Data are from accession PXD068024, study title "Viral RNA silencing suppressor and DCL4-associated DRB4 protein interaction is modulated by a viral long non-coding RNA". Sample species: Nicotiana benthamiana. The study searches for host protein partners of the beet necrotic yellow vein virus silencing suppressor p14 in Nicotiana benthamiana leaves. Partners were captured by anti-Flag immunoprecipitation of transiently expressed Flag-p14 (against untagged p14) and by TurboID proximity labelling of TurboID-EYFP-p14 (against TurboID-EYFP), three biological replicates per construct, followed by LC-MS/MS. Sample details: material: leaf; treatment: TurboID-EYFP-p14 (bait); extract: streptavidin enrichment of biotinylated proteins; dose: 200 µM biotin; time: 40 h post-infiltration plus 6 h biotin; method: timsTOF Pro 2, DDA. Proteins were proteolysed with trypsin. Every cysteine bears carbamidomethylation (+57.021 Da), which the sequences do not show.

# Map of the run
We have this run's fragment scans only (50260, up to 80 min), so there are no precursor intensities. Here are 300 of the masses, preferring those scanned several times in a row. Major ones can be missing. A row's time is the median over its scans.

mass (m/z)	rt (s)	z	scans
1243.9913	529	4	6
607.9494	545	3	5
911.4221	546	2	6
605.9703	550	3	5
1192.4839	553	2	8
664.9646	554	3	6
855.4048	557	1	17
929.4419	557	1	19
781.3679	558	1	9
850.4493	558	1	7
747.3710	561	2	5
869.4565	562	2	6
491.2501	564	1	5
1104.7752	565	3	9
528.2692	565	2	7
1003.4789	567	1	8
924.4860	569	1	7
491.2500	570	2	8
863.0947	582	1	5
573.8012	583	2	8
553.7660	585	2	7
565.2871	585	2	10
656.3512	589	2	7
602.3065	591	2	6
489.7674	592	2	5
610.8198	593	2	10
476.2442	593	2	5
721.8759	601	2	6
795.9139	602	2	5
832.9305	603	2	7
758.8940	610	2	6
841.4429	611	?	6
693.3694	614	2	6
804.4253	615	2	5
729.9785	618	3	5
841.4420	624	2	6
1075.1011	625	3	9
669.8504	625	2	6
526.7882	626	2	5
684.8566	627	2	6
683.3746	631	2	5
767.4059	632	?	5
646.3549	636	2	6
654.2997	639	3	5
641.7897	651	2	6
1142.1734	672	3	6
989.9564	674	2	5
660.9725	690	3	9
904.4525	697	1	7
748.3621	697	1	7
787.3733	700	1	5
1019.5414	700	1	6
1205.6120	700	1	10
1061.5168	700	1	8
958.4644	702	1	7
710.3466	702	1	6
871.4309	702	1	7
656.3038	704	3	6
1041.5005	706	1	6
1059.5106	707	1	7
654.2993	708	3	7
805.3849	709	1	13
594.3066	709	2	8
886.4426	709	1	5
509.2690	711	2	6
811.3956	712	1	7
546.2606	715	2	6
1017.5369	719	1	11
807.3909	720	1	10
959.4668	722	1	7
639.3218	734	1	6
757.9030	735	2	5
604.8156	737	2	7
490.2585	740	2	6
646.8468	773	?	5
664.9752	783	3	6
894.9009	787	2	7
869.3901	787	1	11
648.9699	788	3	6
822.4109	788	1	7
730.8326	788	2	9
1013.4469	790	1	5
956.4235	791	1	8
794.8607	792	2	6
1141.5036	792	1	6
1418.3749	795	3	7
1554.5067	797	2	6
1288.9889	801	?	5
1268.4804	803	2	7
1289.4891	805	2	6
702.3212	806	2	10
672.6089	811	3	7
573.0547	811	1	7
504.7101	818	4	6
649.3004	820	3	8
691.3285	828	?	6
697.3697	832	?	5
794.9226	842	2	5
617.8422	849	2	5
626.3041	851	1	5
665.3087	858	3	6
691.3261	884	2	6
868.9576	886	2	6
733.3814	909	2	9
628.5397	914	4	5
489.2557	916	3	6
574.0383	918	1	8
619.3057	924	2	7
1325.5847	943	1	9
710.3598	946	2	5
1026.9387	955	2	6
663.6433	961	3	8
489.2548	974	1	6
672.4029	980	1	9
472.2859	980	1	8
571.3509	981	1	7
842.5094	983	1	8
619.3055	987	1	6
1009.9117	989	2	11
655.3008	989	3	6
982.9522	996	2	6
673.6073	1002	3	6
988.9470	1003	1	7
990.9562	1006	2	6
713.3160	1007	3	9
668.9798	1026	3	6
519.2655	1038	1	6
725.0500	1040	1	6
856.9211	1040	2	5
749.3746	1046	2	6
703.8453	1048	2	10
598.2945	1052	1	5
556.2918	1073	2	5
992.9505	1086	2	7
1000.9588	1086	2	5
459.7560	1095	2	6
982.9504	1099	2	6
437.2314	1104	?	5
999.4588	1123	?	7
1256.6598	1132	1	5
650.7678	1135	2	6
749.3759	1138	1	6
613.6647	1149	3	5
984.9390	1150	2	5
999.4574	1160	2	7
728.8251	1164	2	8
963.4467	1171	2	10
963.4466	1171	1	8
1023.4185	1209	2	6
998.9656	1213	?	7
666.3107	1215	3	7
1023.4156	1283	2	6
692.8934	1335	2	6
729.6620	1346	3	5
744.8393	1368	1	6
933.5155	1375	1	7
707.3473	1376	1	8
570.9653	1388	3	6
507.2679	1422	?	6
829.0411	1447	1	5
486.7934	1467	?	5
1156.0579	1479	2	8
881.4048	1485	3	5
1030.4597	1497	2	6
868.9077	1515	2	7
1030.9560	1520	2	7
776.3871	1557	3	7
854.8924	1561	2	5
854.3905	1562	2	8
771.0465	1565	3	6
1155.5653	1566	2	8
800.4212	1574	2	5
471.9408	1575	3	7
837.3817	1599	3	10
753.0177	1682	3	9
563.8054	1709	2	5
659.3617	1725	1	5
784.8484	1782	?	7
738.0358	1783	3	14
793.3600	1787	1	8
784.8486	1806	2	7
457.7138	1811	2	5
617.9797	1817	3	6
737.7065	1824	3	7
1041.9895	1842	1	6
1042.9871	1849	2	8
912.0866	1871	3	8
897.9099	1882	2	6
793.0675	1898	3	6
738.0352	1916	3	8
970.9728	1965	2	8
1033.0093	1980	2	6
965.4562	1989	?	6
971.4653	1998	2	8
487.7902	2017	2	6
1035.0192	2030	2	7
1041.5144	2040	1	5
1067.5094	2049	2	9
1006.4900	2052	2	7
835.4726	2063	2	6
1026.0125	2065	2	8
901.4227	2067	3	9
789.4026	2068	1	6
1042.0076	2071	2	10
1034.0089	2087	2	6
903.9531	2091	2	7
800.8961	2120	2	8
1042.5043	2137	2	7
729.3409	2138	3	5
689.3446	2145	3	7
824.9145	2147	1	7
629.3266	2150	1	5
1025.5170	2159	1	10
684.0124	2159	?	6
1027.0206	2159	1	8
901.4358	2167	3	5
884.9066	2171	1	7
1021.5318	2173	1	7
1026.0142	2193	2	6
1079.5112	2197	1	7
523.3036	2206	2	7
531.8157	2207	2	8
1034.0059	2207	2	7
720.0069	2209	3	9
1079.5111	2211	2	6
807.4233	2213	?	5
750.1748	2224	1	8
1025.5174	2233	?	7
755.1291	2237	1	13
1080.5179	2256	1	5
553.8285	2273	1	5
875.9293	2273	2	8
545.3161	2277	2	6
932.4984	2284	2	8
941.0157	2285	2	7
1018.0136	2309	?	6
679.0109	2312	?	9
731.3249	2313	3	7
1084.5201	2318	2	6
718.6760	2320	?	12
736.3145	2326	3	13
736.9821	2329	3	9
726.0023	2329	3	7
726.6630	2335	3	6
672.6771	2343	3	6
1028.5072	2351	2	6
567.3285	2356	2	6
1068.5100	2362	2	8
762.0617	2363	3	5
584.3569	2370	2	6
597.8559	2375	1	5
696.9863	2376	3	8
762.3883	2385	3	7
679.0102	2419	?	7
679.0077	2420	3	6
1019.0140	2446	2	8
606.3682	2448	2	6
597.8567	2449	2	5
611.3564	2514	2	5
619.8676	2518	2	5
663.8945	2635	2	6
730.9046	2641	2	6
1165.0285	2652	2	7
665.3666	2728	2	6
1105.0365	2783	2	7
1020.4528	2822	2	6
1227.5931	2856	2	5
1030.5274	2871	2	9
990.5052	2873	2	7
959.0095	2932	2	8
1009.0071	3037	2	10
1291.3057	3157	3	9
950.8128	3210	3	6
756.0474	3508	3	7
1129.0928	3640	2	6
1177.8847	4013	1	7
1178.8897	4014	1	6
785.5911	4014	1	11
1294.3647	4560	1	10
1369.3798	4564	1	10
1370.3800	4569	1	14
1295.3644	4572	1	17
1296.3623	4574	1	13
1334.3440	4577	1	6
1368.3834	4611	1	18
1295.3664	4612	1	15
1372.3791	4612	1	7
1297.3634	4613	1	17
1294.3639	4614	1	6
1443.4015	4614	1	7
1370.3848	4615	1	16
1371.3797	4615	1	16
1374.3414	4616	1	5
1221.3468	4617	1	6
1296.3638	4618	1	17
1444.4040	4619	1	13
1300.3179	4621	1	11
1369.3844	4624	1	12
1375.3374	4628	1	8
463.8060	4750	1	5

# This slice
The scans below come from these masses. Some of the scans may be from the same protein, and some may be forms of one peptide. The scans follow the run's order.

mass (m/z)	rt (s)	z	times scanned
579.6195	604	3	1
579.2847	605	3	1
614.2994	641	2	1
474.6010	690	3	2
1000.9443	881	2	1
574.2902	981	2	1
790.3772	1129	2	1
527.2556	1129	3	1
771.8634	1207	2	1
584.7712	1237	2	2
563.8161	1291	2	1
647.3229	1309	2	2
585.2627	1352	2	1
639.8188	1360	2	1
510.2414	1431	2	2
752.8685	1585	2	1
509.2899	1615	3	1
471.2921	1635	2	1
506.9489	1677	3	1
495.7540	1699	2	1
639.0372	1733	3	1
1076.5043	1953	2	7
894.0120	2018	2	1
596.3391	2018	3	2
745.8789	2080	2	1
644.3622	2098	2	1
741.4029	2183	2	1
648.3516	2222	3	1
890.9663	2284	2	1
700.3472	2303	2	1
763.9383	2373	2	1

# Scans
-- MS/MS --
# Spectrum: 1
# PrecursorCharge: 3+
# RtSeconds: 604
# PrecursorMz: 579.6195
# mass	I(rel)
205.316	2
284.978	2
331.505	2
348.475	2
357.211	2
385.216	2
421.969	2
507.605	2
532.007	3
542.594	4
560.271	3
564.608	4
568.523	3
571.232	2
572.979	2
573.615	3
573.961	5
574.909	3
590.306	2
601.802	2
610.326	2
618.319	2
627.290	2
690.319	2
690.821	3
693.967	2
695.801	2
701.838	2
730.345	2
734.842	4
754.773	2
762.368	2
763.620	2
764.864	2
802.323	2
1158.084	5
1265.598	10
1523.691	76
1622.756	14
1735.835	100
Top candidate: no confident match

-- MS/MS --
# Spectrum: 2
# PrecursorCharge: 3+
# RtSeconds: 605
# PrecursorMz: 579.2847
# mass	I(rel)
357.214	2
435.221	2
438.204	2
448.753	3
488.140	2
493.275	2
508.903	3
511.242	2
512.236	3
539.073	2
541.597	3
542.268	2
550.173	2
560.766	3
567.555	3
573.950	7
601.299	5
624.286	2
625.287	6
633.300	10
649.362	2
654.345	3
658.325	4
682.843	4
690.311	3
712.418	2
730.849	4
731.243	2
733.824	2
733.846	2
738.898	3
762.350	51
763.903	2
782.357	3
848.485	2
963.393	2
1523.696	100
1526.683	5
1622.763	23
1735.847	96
Top candidate: IVGSNPEEQQKM[Oxidation]FGR (prob. 90%)
Protein: Eukaryotic translation initiation factor 5B (LOC104236592, A0A1U7XD98, Nicotiana sylvestris)
Peak labels:
* 654.35 = y5
* 633.30 = y10(2+)
* 733.85 = y12(2+)
* 1523.70 = y13
* 762.35 = y13(2+)
* 1622.76 = y14
* 357.21 = b4
* 511.24 = y8-H2O(2+)
* 601.30 = y10-CH4SO(2+)
* 1735.85 = parent

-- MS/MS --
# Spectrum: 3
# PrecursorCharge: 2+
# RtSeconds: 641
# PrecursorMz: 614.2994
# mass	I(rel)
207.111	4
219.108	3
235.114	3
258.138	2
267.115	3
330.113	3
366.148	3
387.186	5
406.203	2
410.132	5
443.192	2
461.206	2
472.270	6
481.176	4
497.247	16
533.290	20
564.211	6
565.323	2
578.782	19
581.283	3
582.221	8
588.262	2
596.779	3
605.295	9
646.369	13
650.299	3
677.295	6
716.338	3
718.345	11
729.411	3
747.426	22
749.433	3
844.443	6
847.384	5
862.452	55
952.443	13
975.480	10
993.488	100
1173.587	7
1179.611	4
Top candidate: AYMDTIKEEK (prob. 99%)
Protein: Eukaryotic translation initiation factor 5B (LOC104236592, A0A1U7XD98, Nicotiana sylvestris)
Peak labels:
* 533.29 = y4
* 646.37 = y5
* 747.43 = y6
* 862.45 = y7
* 993.49 = y8
* 497.25 = y8(2+)
* 578.78 = y9(2+)
* 366.15 = b3
* 481.18 = b4
* 582.22 = b5
* 952.44 = b8
* 387.19 = y3-H2O
* 729.41 = y6-H2O
* 844.44 = y7-H2O
* 975.48 = y8-H2O
* 564.21 = b5-H2O
* 677.30 = b6-H2O
* 207.11 = a2
* 605.30 = parent-H2O(2+)
* 461.21 = internal MDTI

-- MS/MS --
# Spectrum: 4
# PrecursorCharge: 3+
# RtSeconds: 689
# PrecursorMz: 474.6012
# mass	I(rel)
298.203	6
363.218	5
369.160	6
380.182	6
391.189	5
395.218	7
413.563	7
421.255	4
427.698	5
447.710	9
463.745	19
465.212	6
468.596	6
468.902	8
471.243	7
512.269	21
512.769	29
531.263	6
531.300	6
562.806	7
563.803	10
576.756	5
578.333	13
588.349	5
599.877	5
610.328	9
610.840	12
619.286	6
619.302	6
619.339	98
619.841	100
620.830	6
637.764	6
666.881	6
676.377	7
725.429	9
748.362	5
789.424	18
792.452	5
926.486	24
Top candidate: ALLTPHPM[Oxidation]KELR (prob. 90%)
Protein: Eukaryotic translation initiation factor 5B (LOC104236592, A0A1U7XD98, Nicotiana sylvestris)
Peak labels:
* 789.42 = y6
* 395.22 = y6(2+)
* 926.49 = y7
* 463.75 = y7(2+)
* 512.27 = y8(2+)
* 562.81 = y9(2+)
* 619.34 = y10(2+)
* 725.43 = y6-CH4SO
* 363.22 = y6-CH4SO(2+)
* 610.33 = y10-H2O(2+)
* 666.88 = y11-H2O(2+)
* 468.60 = parent-H2O(3+)
* 619.84 = y10(2+) isotope

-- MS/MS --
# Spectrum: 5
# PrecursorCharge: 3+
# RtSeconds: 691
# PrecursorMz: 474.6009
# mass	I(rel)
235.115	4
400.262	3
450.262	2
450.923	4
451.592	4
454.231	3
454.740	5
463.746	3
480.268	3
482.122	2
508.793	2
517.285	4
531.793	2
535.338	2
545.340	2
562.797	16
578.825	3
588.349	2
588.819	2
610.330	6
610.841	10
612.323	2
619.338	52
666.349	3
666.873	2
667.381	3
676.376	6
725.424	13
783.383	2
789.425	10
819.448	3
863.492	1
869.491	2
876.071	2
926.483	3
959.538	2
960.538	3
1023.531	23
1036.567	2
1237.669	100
Same precursor as scan 4 and at about the same time. Recurring here: scan 4's y6, y7, y7(2+), y9(2+) and y10(2+).
Top candidate: ALLTPHPM[Oxidation]KELR (prob. 98%)
Protein: Eukaryotic translation initiation factor 5B (LOC104236592, A0A1U7XD98, Nicotiana sylvestris)
Peak labels:
* 545.34 = y4
* 789.43 = y6
* 926.48 = y7
* 463.75 = y7(2+)
* 1023.53 = y8
* 562.80 = y9(2+)
* 1237.67 = y10
* 619.34 = y10(2+)
* 450.92 = y11(3+)
* 725.42 = y6-CH4SO
* 454.74 = y7-H2O(2+)
* 959.54 = y8-CH4SO
* 610.33 = y10-H2O(2+)
* 666.87 = y11-H2O(2+)
* 667.38 = y11-H2O(2+) isotope

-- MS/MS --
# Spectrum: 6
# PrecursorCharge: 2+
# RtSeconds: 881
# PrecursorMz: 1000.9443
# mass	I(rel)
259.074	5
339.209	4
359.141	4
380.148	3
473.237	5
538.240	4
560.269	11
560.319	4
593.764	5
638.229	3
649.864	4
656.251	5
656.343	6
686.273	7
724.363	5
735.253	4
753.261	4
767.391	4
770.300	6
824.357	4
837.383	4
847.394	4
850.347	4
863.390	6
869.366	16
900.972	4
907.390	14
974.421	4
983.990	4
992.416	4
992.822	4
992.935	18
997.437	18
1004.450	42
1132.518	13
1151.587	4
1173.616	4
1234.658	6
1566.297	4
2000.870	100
Top candidate: FEYTDNVQPAEM[Oxidation]SSGGPR (prob. 90%)
Protein: Probable ADP-ribosylation factor GTPase-activating protein AGD8 (LOC104238584, A0A1U7XGU0, Nicotiana sylvestris)
Peak labels:
* 560.27 = y6
* 907.39 = y9
* 1004.45 = y10
* 1132.52 = y11
* 656.25 = b5
* 770.30 = b6
* 869.37 = b7
* 997.44 = b8
* 753.26 = b6-NH3
* 992.42 = parent-NH3(2+)
* 2000.87 = parent
* 380.15 = internal YTD

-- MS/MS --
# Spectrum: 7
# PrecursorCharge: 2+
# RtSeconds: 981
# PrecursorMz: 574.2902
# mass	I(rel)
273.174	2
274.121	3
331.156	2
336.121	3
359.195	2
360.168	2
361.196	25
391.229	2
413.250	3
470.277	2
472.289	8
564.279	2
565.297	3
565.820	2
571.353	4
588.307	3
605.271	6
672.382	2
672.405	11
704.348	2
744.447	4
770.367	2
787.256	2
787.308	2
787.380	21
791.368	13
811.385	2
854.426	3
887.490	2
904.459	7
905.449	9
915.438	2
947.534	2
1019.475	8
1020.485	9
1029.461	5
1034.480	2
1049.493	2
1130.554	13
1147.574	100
Top candidate: KDLSVEDWR (prob. 99%)
Protein: Eukaryotic translation initiation factor 5B (LOC104236592, A0A1U7XD98, Nicotiana sylvestris)
Peak labels:
* 361.20 = y2
* 605.27 = y4
* 704.35 = y5
* 791.37 = y6
* 904.46 = y7
* 1019.48 = y8
* 787.38 = b7
* 770.37 = b7-NH3
* 1147.57 = parent
* 1020.49 = y8 isotope

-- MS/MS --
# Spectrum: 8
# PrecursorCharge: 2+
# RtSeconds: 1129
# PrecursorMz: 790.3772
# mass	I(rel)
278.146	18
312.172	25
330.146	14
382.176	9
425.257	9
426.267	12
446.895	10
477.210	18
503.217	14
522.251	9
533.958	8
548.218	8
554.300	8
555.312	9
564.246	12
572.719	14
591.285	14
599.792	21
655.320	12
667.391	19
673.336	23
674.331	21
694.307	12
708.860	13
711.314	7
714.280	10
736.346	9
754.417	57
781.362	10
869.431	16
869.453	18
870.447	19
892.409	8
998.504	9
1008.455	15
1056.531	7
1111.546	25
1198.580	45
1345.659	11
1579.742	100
Top candidate: YAFSGGQDSIELHR (prob. 99%)
Protein: Tryptophan--tRNA ligase, cytoplasmic (LOC104217808, A0A1U7VEE9, Nicotiana sylvestris)
Peak labels:
* 312.17 = y2
* 425.26 = y3
* 554.30 = y4
* 667.39 = y5
* 754.42 = y6
* 869.45 = y7
* 1111.55 = y10
* 1198.58 = y11
* 599.79 = y11(2+)
* 1345.66 = y12
* 673.34 = y12(2+)
* 708.86 = y13(2+)
* 382.18 = b3
* 711.31 = b7
* 591.29 = y11-NH3(2+)
* 1008.46 = b10-H2O
* 694.31 = b13-H2O(2+)
* 781.36 = parent-H2O(2+)
* 1579.74 = parent

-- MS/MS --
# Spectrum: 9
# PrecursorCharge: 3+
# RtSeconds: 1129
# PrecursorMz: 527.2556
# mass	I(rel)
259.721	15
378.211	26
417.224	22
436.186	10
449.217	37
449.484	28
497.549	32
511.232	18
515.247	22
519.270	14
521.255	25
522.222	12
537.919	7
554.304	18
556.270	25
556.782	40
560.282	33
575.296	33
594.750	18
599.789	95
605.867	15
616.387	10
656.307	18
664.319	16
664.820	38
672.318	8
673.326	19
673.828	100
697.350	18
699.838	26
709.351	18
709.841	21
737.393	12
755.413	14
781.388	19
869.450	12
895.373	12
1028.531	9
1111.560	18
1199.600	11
Same neutral mass as scan 8, at another charge and at about the same time. Shared peaks include scan 8's y4, y7, y10, y11(2+) and y12(2+).
Top candidate: YAFSGGQDSIELHR (prob. 90%)
Protein: Tryptophan--tRNA ligase, cytoplasmic (LOC104217808, A0A1U7VEE9, Nicotiana sylvestris)
Peak labels:
* 554.30 = y4
* 869.45 = y7
* 1111.56 = y10
* 556.27 = y10(2+)
* 599.79 = y11(2+)
* 673.33 = y12(2+)
* 449.22 = y12(3+)
* 737.39 = y6-NH3
* 664.32 = y12-H2O(2+)
* 664.82 = y12-NH3(2+)
* 699.84 = y13-H2O(2+)
* 895.37 = b9-H2O
* 521.26 = parent-H2O(3+)

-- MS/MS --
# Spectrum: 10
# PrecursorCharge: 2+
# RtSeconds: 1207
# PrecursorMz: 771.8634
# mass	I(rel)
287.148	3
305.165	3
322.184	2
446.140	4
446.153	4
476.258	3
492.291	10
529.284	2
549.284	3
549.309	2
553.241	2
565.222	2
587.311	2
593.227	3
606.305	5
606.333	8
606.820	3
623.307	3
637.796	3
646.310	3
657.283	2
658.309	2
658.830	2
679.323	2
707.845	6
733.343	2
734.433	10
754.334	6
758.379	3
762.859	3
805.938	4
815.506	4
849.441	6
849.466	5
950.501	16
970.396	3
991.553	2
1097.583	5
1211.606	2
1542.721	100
Top candidate: [Acetyl]-SSDNFTDKNAVFR (prob. 99%)
Protein: Probable ADP-ribosylation factor GTPase-activating protein AGD8 (LOC104238584, A0A1U7XGU0, Nicotiana sylvestris)
Peak labels:
* 322.18 = y2
* 492.29 = y4
* 606.33 = y5
* 734.43 = y6
* 849.47 = y7
* 950.50 = y8
* 1097.58 = y9
* 549.28 = y9(2+)
* 1211.61 = y10
* 606.31 = y10(2+)
* 446.15 = b4
* 593.23 = b5
* 305.17 = y2-NH3
* 565.22 = a5
* 762.86 = parent-H2O(2+)
* 1542.72 = parent

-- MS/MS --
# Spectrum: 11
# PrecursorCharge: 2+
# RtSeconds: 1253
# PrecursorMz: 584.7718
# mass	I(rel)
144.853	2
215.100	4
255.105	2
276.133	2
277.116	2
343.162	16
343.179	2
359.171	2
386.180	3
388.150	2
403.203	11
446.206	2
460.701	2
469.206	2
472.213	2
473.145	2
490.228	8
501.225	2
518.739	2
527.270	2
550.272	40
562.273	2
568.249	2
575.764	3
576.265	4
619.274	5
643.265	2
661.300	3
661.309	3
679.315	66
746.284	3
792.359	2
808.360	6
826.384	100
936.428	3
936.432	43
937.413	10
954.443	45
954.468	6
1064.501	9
Top candidate: DVQFEFNNR (prob. 99%)
Protein: Eukaryotic translation initiation factor 5B (LOC104236592, A0A1U7XD98, Nicotiana sylvestris)
Peak labels:
* 403.20 = y3
* 550.27 = y4
* 679.32 = y5
* 826.38 = y6
* 954.44 = y7
* 215.10 = b2
* 343.16 = b3
* 490.23 = b4
* 619.27 = b5
* 386.18 = y3-NH3
* 661.31 = y5-H2O
* 936.43 = y7-H2O
* 937.41 = y7-NH3
* 469.21 = y7-NH3(2+)
* 518.74 = y8-NH3(2+)
* 472.21 = b4-H2O
* 575.76 = parent-H2O(2+)
* 576.27 = parent-NH3(2+)
* 276.13 = internal QF
* 277.12 = internal FE

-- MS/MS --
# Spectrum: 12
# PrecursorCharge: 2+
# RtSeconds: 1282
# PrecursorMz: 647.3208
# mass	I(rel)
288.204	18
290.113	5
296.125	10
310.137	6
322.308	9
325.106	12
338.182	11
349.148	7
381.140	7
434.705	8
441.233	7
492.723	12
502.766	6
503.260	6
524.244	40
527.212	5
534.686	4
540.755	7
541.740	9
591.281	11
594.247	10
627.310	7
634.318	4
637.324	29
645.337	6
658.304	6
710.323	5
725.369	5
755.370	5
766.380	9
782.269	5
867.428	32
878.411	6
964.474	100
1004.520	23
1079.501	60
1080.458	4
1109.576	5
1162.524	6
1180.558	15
Top candidate: ITDPTELADYR (prob. 99%)
Protein: Crooked neck-like protein 1 (LOC104236701, A0A1U7XDP4, Nicotiana sylvestris)
Peak labels:
* 338.18 = y2
* 524.24 = y4
* 637.32 = y5
* 766.38 = y6
* 867.43 = y7
* 964.47 = y8
* 1079.50 = y9
* 1180.56 = y10
* 1162.52 = y10-H2O
* 441.23 = internal PTEL

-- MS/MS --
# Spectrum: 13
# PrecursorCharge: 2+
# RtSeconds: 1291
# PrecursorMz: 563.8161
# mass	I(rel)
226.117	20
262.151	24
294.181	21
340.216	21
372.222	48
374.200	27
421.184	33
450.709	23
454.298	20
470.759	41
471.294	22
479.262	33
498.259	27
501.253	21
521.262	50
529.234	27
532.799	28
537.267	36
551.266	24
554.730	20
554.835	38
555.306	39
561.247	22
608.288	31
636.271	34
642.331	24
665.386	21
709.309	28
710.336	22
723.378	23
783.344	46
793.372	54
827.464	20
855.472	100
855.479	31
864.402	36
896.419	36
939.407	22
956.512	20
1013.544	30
Top candidate: IGTPICIPQK (prob. 99%)
Protein: Eukaryotic translation initiation factor 5B (LOC104236592, A0A1U7XD98, Nicotiana sylvestris)
Peak labels:
* 372.22 = y3
* 855.48 = y7
* 956.51 = y8
* 1013.54 = y9
* 642.33 = b6
* 555.31 = parent-NH3(2+)

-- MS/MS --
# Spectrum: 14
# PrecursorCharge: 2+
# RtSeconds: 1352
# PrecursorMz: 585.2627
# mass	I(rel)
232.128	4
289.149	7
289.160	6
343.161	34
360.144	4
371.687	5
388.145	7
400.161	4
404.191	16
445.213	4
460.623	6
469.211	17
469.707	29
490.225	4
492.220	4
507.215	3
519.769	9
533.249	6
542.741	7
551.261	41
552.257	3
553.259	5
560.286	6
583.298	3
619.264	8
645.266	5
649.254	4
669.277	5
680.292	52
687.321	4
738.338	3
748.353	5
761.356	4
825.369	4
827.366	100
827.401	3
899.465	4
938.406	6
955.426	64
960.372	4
Against scan 11, this peptide measures about 0.98 Da heavier. Recurring here: that scan's b3, b4 and b5. Moved by the same mass: scan 11's y3 to 404.19, y4 to 551.26, y5 to 680.29, y6 to 827.37, y7 to 955.43.
Top candidate: DVQFEFN[Deamidated]NR (prob. 90%); else DVQFEFNN[Deamidated]R (prob. 10%)
Protein: Eukaryotic translation initiation factor 5B (LOC104236592, A0A1U7XD98, Nicotiana sylvestris)
Peak labels (best match):
* 289.16 = y2
* 404.19 = y3
* 551.26 = y4
* 680.29 = y5
* 827.37 = y6
* 955.43 = y7
* 343.16 = b3
* 490.23 = b4
* 619.26 = b5
* 533.25 = y4-H2O
* 938.41 = y7-NH3
* 469.21 = y7-H2O(2+)
* 469.71 = y7-NH3(2+)

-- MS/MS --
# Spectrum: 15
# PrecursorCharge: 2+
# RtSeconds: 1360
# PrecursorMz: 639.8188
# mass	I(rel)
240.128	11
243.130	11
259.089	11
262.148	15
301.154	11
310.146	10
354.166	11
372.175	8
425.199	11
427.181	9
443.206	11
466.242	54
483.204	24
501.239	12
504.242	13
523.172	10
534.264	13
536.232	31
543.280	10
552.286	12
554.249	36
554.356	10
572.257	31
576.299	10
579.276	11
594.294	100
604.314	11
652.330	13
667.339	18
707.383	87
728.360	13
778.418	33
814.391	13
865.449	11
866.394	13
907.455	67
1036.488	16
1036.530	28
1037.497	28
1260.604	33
Top candidate: EIEEAIQGFSR (prob. 99%)
Protein: DNA-directed RNA polymerase subunit beta' (rpoC1, Q3C1G8, Nicotiana sylvestris)
Peak labels:
* 262.15 = y2
* 466.24 = y4
* 594.29 = y5
* 707.38 = y6
* 778.42 = y7
* 907.46 = y8
* 1036.49 = y9
* 243.13 = b2
* 372.18 = b3
* 572.26 = b5
* 576.30 = y5-H2O
* 354.17 = b3-H2O
* 483.20 = b4-H2O
* 554.25 = b5-H2O
* 667.34 = b6-H2O
* 259.09 = internal EE

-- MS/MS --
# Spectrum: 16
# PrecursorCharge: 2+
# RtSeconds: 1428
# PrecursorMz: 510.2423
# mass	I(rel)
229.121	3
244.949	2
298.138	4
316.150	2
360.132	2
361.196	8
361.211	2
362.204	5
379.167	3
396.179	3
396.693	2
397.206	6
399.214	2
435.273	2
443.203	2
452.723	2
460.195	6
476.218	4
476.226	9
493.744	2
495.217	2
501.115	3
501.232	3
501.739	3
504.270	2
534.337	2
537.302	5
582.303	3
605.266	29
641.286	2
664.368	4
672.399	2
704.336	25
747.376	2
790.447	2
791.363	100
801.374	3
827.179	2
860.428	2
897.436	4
Compared with scan 7, the neutral mass is about 128.10 Da lighter. Recurring here: scan 7's y2, y4, y5 and y6.
Top candidate: DLSVEDWR (prob. 98%)
Protein: Eukaryotic translation initiation factor 5B (LOC104236592, A0A1U7XD98, Nicotiana sylvestris)
Peak labels:
* 361.20 = y2
* 476.23 = y3
* 605.27 = y4
* 704.34 = y5
* 791.36 = y6
* 452.72 = y7(2+)
* 229.12 = b2
* 316.15 = b3
* 298.14 = b3-H2O
* 397.21 = b4-H2O
* 641.29 = b6-H2O
* 501.23 = parent-H2O(2+)
* 501.74 = parent-NH3(2+)

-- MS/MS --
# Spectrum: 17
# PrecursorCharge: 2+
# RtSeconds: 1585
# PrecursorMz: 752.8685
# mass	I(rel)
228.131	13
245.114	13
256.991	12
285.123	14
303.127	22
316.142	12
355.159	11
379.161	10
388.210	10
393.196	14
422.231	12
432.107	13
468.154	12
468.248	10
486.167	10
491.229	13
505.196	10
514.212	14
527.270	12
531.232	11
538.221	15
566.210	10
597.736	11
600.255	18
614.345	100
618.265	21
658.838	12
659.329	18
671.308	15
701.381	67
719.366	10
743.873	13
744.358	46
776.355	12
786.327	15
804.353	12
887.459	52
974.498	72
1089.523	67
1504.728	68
Top candidate: STNLDSWSPEQLK (prob. 99%)
Protein: Probable ADP-ribosylation factor GTPase-activating protein AGD8 (LOC104238584, A0A1U7XGU0, Nicotiana sylvestris)
Peak labels:
* 614.35 = y5
* 701.38 = y6
* 887.46 = y7
* 974.50 = y8
* 1089.52 = y9
* 658.84 = y11(2+)
* 303.13 = b3
* 531.23 = b5
* 618.27 = b6
* 804.35 = b7
* 285.12 = b3-H2O
* 514.21 = b5-NH3
* 600.26 = b6-H2O
* 786.33 = b7-H2O
* 776.36 = a7
* 743.87 = parent-H2O(2+)
* 744.36 = parent-NH3(2+)
* 1504.73 = parent
* 355.16 = internal PEQ

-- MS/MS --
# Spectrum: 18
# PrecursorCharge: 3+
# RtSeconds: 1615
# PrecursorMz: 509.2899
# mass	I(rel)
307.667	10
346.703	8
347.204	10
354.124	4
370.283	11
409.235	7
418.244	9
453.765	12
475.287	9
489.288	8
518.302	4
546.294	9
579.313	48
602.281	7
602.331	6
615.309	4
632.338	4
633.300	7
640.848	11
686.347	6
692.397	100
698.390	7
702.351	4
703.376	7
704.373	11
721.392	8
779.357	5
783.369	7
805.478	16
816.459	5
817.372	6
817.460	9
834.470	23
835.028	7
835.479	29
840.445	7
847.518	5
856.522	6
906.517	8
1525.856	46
Top candidate: KKEYATILAFDVK (prob. 99%)
Protein: Eukaryotic translation initiation factor 5B (LOC104236592, A0A1U7XD98, Nicotiana sylvestris)
Peak labels:
* 579.31 = y5
* 692.40 = y6
* 346.70 = y6(2+)
* 805.48 = y7
* 906.52 = y8
* 453.77 = y8(2+)
* 489.29 = y9(2+)
* 721.39 = b6
* 834.47 = b7
* 640.85 = b11(2+)
* 602.33 = b5-H2O
* 703.38 = b6-H2O
* 704.37 = b6-NH3
* 816.46 = b7-H2O
* 817.46 = b7-NH3
* 632.34 = b11-NH3(2+)
* 1525.86 = parent

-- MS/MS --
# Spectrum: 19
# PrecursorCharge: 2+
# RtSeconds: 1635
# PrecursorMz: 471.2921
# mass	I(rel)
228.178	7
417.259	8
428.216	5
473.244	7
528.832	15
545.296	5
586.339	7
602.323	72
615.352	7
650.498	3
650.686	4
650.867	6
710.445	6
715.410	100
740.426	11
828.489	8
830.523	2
Top candidate: LLLGEAIGR (prob. 99%)
Protein: Crooked neck-like protein 1 (LOC104236701, A0A1U7XDP4, Nicotiana sylvestris)
Peak labels:
* 545.30 = y5
* 602.32 = y6
* 715.41 = y7
* 828.49 = y8
* 710.45 = b7

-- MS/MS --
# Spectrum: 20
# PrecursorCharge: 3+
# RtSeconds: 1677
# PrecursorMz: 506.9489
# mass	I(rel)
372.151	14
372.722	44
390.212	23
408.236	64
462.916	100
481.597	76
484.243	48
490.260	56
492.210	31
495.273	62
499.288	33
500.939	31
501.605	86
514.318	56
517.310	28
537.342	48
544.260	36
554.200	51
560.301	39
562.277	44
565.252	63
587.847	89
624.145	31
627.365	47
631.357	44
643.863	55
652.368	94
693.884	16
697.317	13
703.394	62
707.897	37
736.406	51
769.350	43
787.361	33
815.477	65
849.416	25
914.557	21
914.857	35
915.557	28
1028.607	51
Top candidate: NTEFIVALNKVDR (prob. 99%)
Protein: Eukaryotic translation initiation factor 5B (LOC104236592, A0A1U7XD98, Nicotiana sylvestris)
Peak labels:
* 517.31 = y4
* 631.36 = y5
* 372.72 = y6(2+)
* 815.48 = y7
* 408.24 = y7(2+)
* 914.56 = y8
* 514.32 = y9(2+)
* 587.85 = y10(2+)
* 652.37 = y11(2+)
* 492.21 = b4
* 643.86 = y11-NH3(2+)
* 693.88 = y12-H2O(2+)
* 500.94 = parent-H2O(3+)

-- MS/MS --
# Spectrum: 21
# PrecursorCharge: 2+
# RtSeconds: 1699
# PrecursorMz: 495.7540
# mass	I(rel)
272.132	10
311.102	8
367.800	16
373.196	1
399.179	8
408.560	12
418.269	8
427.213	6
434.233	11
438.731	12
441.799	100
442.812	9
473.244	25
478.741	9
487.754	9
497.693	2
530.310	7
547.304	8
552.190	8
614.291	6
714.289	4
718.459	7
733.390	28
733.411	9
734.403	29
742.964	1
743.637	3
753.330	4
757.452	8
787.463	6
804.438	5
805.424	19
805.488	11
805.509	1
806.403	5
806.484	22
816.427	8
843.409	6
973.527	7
Top candidate: WAWEGTLK (prob. 90%)
Protein: Uncharacterized protein At1g03900 isoform X1 (LOC104234493, A0A1U7XIR4, Nicotiana sylvestris)
Peak labels:
* 418.27 = y4
* 547.30 = y5
* 733.39 = y6
* 804.44 = y7

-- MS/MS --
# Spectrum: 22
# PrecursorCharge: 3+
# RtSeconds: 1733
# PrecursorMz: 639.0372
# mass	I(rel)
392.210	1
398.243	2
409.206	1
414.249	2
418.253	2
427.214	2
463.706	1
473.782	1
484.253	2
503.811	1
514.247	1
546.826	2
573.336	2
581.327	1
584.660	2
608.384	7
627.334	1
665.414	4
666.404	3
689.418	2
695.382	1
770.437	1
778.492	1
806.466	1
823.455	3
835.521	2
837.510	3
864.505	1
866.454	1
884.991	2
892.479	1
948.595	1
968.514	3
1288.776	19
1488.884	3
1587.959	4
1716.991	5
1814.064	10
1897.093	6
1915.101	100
Top candidate: TPEVSIPVSGIGIGPVHKK (prob. 99%)
Protein: Eukaryotic translation initiation factor 5B (LOC104236592, A0A1U7XD98, Nicotiana sylvestris)
Peak labels:
* 608.38 = y5
* 665.41 = y6
* 778.49 = y7
* 835.52 = y8
* 418.25 = y8(2+)
* 948.60 = y9
* 546.83 = y11(2+)
* 1288.78 = y13
* 1488.88 = y15
* 1587.96 = y16
* 1716.99 = y17
* 1814.06 = y18
* 427.21 = b4
* 514.25 = b5
* 627.33 = b6
* 823.46 = b8
* 884.99 = b18(2+)
* 409.21 = b4-H2O
* 892.48 = b9-H2O
* 1915.10 = parent

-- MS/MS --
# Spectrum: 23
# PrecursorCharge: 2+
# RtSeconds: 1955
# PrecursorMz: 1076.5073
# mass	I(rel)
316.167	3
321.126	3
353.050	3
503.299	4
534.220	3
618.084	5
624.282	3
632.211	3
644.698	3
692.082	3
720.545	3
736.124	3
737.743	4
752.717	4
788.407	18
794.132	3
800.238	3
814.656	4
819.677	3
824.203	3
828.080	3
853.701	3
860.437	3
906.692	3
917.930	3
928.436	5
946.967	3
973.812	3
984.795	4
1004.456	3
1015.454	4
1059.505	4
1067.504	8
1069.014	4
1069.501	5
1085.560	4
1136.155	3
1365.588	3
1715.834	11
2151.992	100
Top candidate: unknown

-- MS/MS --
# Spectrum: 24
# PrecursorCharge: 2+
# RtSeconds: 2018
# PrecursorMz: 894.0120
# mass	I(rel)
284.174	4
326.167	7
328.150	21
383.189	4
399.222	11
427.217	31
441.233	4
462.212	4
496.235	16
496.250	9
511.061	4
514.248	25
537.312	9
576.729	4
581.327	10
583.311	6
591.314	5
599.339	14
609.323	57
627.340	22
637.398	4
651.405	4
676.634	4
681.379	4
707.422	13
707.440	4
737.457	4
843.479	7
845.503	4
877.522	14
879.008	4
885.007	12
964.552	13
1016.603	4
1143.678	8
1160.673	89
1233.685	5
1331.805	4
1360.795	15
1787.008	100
Compared with scan 22, the neutral mass is about 128.08 Da lighter. Shared peaks include that scan's b4 and b5. Moved by the same mass: that scan's y13 to 1160.67 (y12 here), y15 to 1360.80 (y14 here).
Top candidate: TPEVSIPVSGIGIGPVHK (prob. 99%)
Protein: Eukaryotic translation initiation factor 5B (LOC104236592, A0A1U7XD98, Nicotiana sylvestris)
Peak labels:
* 284.17 = y2
* 537.31 = y5
* 707.42 = y7
* 877.52 = y9
* 964.55 = y10
* 1160.67 = y12
* 1360.80 = y14
* 843.48 = y17(2+)
* 328.15 = b3
* 427.22 = b4
* 514.25 = b5
* 496.24 = b5-H2O
* 609.32 = b6-H2O
* 399.22 = a4
* 885.01 = parent-H2O(2+)
* 1787.01 = parent
* 326.17 = internal PEV

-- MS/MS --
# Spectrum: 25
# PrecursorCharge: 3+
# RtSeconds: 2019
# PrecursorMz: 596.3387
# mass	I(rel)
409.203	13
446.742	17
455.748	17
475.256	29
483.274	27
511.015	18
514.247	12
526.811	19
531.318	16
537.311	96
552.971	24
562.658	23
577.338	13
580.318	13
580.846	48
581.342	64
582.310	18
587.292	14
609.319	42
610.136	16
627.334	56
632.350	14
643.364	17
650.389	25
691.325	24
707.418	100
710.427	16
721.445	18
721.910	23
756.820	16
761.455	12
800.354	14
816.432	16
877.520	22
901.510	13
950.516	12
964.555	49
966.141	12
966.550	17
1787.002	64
The same neutral mass as scan 24, at another charge and at about the same time. Shared peaks include scan 24's b5, y5, y7, y9 and y10.
Top candidate: TPEVSIPVSGIGIGPVHK (prob. 90%)
Protein: Eukaryotic translation initiation factor 5B (LOC104236592, A0A1U7XD98, Nicotiana sylvestris)
Peak labels:
* 537.31 = y5
* 650.39 = y6
* 707.42 = y7
* 877.52 = y9
* 964.56 = y10
* 580.85 = y12(2+)
* 562.66 = y17(3+)
* 514.25 = b5
* 627.33 = b6
* 721.91 = y15-NH3(2+)
* 409.20 = b4-H2O
* 609.32 = b6-H2O
* 1787.00 = parent

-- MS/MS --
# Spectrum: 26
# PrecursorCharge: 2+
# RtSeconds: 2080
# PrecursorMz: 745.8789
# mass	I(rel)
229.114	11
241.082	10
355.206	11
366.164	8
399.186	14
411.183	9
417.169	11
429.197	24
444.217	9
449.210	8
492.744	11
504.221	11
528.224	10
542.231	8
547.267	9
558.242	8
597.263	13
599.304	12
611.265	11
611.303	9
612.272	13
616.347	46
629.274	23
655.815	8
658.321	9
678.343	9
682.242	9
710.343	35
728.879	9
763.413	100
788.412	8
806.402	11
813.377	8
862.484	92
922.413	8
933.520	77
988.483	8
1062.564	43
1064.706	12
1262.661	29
Top candidate: EVAEEAVFPCVLK (prob. 99%)
Protein: Eukaryotic translation initiation factor 5B (LOC104236592, A0A1U7XD98, Nicotiana sylvestris)
Peak labels:
* 616.35 = y5
* 763.41 = y6
* 862.48 = y7
* 933.52 = y8
* 1062.56 = y9
* 229.11 = b2
* 429.20 = b4
* 558.24 = b5
* 629.27 = b6
* 411.18 = b4-H2O
* 611.27 = b6-H2O
* 710.34 = b7-H2O

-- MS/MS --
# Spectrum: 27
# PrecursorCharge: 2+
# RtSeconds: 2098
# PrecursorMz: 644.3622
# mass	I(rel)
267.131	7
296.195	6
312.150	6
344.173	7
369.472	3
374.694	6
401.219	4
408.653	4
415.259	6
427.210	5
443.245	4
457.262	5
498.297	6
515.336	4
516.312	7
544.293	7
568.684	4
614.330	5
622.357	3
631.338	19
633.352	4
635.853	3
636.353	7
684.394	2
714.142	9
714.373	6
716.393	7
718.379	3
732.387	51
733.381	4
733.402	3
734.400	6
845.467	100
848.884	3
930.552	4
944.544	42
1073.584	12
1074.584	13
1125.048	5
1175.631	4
Top candidate: LTEVLTDLVER (prob. 99%)
Protein: Tryptophan--tRNA ligase, cytoplasmic (LOC104217808, A0A1U7VEE9, Nicotiana sylvestris)
Peak labels:
* 516.31 = y4
* 631.34 = y5
* 732.39 = y6
* 845.47 = y7
* 944.54 = y8
* 1073.58 = y9
* 443.25 = b4
* 498.30 = y4-H2O
* 714.37 = y6-H2O
* 635.85 = parent-NH3(2+)
* 1074.58 = y9 isotope

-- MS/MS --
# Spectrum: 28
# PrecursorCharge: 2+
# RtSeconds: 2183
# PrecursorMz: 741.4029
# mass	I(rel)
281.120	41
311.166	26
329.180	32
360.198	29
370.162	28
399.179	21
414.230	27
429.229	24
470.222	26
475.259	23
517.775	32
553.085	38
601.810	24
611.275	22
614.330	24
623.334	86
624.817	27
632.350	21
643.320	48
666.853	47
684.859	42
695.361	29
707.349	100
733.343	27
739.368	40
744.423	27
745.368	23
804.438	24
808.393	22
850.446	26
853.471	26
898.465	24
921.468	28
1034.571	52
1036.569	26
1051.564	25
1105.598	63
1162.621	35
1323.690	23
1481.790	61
Top candidate: ITAQGLEHAIAGTSL (prob. 99%)
Protein: Eukaryotic translation initiation factor 5B (LOC104236592, A0A1U7XD98, Nicotiana sylvestris)
Peak labels:
* 632.35 = y7
* 898.47 = y9
* 684.86 = y14(2+)
* 414.23 = b4
* 850.45 = b8
* 921.47 = b9
* 1034.57 = b10
* 517.78 = b10(2+)
* 1105.60 = b11
* 1162.62 = b12
* 695.36 = b7-H2O
* 623.33 = b13-H2O(2+)
* 666.85 = b14-H2O(2+)
* 1481.79 = parent

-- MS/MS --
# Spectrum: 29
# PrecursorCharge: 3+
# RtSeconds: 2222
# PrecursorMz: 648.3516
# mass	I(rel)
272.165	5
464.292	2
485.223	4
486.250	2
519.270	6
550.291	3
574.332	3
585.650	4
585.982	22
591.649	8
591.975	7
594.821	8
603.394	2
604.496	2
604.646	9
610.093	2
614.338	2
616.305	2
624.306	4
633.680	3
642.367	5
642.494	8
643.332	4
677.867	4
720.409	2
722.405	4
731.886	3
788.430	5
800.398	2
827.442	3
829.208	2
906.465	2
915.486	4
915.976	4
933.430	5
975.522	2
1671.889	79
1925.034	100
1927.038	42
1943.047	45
Top candidate: none found

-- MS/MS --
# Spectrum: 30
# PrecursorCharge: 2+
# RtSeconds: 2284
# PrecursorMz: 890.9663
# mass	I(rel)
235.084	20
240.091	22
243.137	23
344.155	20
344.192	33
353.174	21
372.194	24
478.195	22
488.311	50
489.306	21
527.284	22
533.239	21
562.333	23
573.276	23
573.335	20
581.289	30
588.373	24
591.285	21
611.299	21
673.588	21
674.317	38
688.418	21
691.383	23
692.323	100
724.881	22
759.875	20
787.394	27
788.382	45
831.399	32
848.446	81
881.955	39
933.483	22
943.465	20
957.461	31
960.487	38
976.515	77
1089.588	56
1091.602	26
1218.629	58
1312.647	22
Top candidate: LTFSNEIQCTVLEVK (prob. 90%)
Protein: Eukaryotic translation initiation factor 5B (LOC104236592, A0A1U7XD98, Nicotiana sylvestris)
Peak labels:
* 488.31 = y4
* 688.42 = y6
* 848.45 = y7
* 976.52 = y8
* 1089.59 = y9
* 1218.63 = y10
* 692.32 = b6
* 933.48 = b8
* 344.19 = b3-H2O
* 674.32 = b6-H2O
* 787.39 = b7-H2O
* 788.38 = b7-NH3
* 881.96 = parent-H2O(2+)

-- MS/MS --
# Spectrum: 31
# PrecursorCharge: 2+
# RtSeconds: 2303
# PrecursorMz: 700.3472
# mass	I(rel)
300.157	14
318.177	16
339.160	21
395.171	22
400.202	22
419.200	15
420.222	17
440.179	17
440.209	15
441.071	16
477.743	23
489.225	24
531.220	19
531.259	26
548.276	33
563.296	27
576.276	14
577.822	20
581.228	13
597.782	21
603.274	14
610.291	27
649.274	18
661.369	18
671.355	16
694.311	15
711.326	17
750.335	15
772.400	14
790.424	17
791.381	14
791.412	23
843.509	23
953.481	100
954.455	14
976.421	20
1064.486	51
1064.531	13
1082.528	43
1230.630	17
Top candidate: GLFEYEIQSWK (prob. 99%)
Protein: DNA-directed RNA polymerase subunit beta' (rpoC1, Q3C1G8, Nicotiana sylvestris)
Peak labels:
* 420.22 = y3
* 548.28 = y4
* 661.37 = y5
* 790.42 = y6
* 953.48 = y7
* 1082.53 = y8
* 318.18 = b3
* 610.29 = b5
* 531.26 = y4-NH3
* 772.40 = y6-H2O
* 1064.49 = y8-H2O

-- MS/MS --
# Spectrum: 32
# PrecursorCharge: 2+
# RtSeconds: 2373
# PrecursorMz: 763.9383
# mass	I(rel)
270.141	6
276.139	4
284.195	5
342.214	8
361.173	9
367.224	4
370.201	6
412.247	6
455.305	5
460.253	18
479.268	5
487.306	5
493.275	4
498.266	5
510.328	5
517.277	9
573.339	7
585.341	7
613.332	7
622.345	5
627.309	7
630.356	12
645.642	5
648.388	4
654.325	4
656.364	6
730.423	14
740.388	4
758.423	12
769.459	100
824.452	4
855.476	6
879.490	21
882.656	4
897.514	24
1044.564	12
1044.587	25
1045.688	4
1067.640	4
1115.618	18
Top candidate: LGIQAFQPVLVEGR (prob. 99%)
Protein: DNA-directed RNA polymerase subunit beta' (rpoC1, Q3C1G8, Nicotiana sylvestris)
Peak labels:
* 460.25 = y4
* 573.34 = y5
* 769.46 = y7
* 897.51 = y8
* 1044.59 = y9
* 1115.62 = y10
* 622.35 = y11(2+)
* 284.20 = b3
* 630.36 = b6
* 758.42 = b7
* 855.48 = b8
* 1067.64 = b10
* 613.33 = b6-NH3
* 730.42 = a7

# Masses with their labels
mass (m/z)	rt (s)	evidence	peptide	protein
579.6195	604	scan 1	no label	-
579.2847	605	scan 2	IVGSNPEEQQKM[Oxidation]FGR	Eukaryotic translation initiation factor 5B (A0A1U7XD98)
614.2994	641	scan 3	AYMDTIKEEK	Eukaryotic translation initiation factor 5B (A0A1U7XD98)
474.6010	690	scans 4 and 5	ALLTPHPM[Oxidation]KELR	Eukaryotic translation initiation factor 5B (A0A1U7XD98)
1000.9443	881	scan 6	FEYTDNVQPAEM[Oxidation]SSGGPR	Probable ADP-ribosylation factor GTPase-activating protein AGD8 (A0A1U7XGU0)
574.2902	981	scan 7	KDLSVEDWR	Eukaryotic translation initiation factor 5B (A0A1U7XD98)
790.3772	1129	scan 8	YAFSGGQDSIELHR	Tryptophan--tRNA ligase, cytoplasmic (A0A1U7VEE9)
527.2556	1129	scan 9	YAFSGGQDSIELHR	Tryptophan--tRNA ligase, cytoplasmic (A0A1U7VEE9)
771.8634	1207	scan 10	[Acetyl]-SSDNFTDKNAVFR	Probable ADP-ribosylation factor GTPase-activating protein AGD8 (A0A1U7XGU0)
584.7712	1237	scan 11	DVQFEFNNR	Eukaryotic translation initiation factor 5B (A0A1U7XD98)
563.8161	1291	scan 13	IGTPICIPQK	Eukaryotic translation initiation factor 5B (A0A1U7XD98)
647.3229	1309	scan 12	ITDPTELADYR	Crooked neck-like protein 1 (A0A1U7XDP4)
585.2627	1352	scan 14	DVQFEFN[Deamidated]NR (site uncertain)	Eukaryotic translation initiation factor 5B (A0A1U7XD98)
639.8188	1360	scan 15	EIEEAIQGFSR	rpoC1
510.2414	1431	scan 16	DLSVEDWR	Eukaryotic translation initiation factor 5B (A0A1U7XD98)
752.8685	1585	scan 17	STNLDSWSPEQLK	Probable ADP-ribosylation factor GTPase-activating protein AGD8 (A0A1U7XGU0)
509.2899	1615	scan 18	KKEYATILAFDVK	Eukaryotic translation initiation factor 5B (A0A1U7XD98)
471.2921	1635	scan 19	LLLGEAIGR	Crooked neck-like protein 1 (A0A1U7XDP4)
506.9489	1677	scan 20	NTEFIVALNKVDR	Eukaryotic translation initiation factor 5B (A0A1U7XD98)
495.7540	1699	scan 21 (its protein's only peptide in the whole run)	WAWEGTLK	Uncharacterized protein At1g03900 isoform X1 (A0A1U7XIR4) (rests on one peptide)
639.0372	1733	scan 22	TPEVSIPVSGIGIGPVHKK	Eukaryotic translation initiation factor 5B (A0A1U7XD98)
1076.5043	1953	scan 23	no label	-
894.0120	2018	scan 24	TPEVSIPVSGIGIGPVHK	Eukaryotic translation initiation factor 5B (A0A1U7XD98)
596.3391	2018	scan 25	TPEVSIPVSGIGIGPVHK	Eukaryotic translation initiation factor 5B (A0A1U7XD98)
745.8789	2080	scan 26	EVAEEAVFPCVLK	Eukaryotic translation initiation factor 5B (A0A1U7XD98)
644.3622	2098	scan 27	LTEVLTDLVER	Tryptophan--tRNA ligase, cytoplasmic (A0A1U7VEE9)
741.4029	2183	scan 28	ITAQGLEHAIAGTSL	Eukaryotic translation initiation factor 5B (A0A1U7XD98)
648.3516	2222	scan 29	no label	-
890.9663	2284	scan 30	LTFSNEIQCTVLEVK	Eukaryotic translation initiation factor 5B (A0A1U7XD98)
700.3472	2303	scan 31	GLFEYEIQSWK	rpoC1
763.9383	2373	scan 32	LGIQAFQPVLVEGR	rpoC1

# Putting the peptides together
- Scans 2, 3, 4, 5, 7, 11, 13, 14, 16, 18, 20, 22, 24, 25, 26, 28 and 30: 14 peptides of Eukaryotic translation initiation factor 5B (LOC104236592, A0A1U7XD98, Nicotiana sylvestris). These scans cover residues 913-925, 947-955, 1016-1030, 1069-1080, 1099-1113, 1166-1184, 1196-1208, 1239-1248, 1251-1263, 1289-1298, 1329-1343 and 1369-1377 of its 1389 residues.
- Scans 6, 10 and 17: 3 peptides of Probable ADP-ribosylation factor GTPase-activating protein AGD8 (LOC104238584, A0A1U7XGU0, Nicotiana sylvestris). These scans cover residues 2-14, 64-76 and 242-259 of its 403 residues.
- Scans 8, 9 and 27: 2 peptides of Tryptophan--tRNA ligase, cytoplasmic (LOC104217808, A0A1U7VEE9, Nicotiana sylvestris). These scans cover residues 55-68 and 114-124 of its 151 residues.
- Scans 12 and 19: 2 peptides of Crooked neck-like protein 1 (LOC104236701, A0A1U7XDP4, Nicotiana sylvestris). These scans cover residues 62-72 and 442-450 of its 693 residues.
- Scans 15, 31 and 32: 3 peptides of DNA-directed RNA polymerase subunit beta' (rpoC1, Q3C1G8, Nicotiana sylvestris). These scans cover residues 162-172, 461-474 and 665-675 of its 681 residues.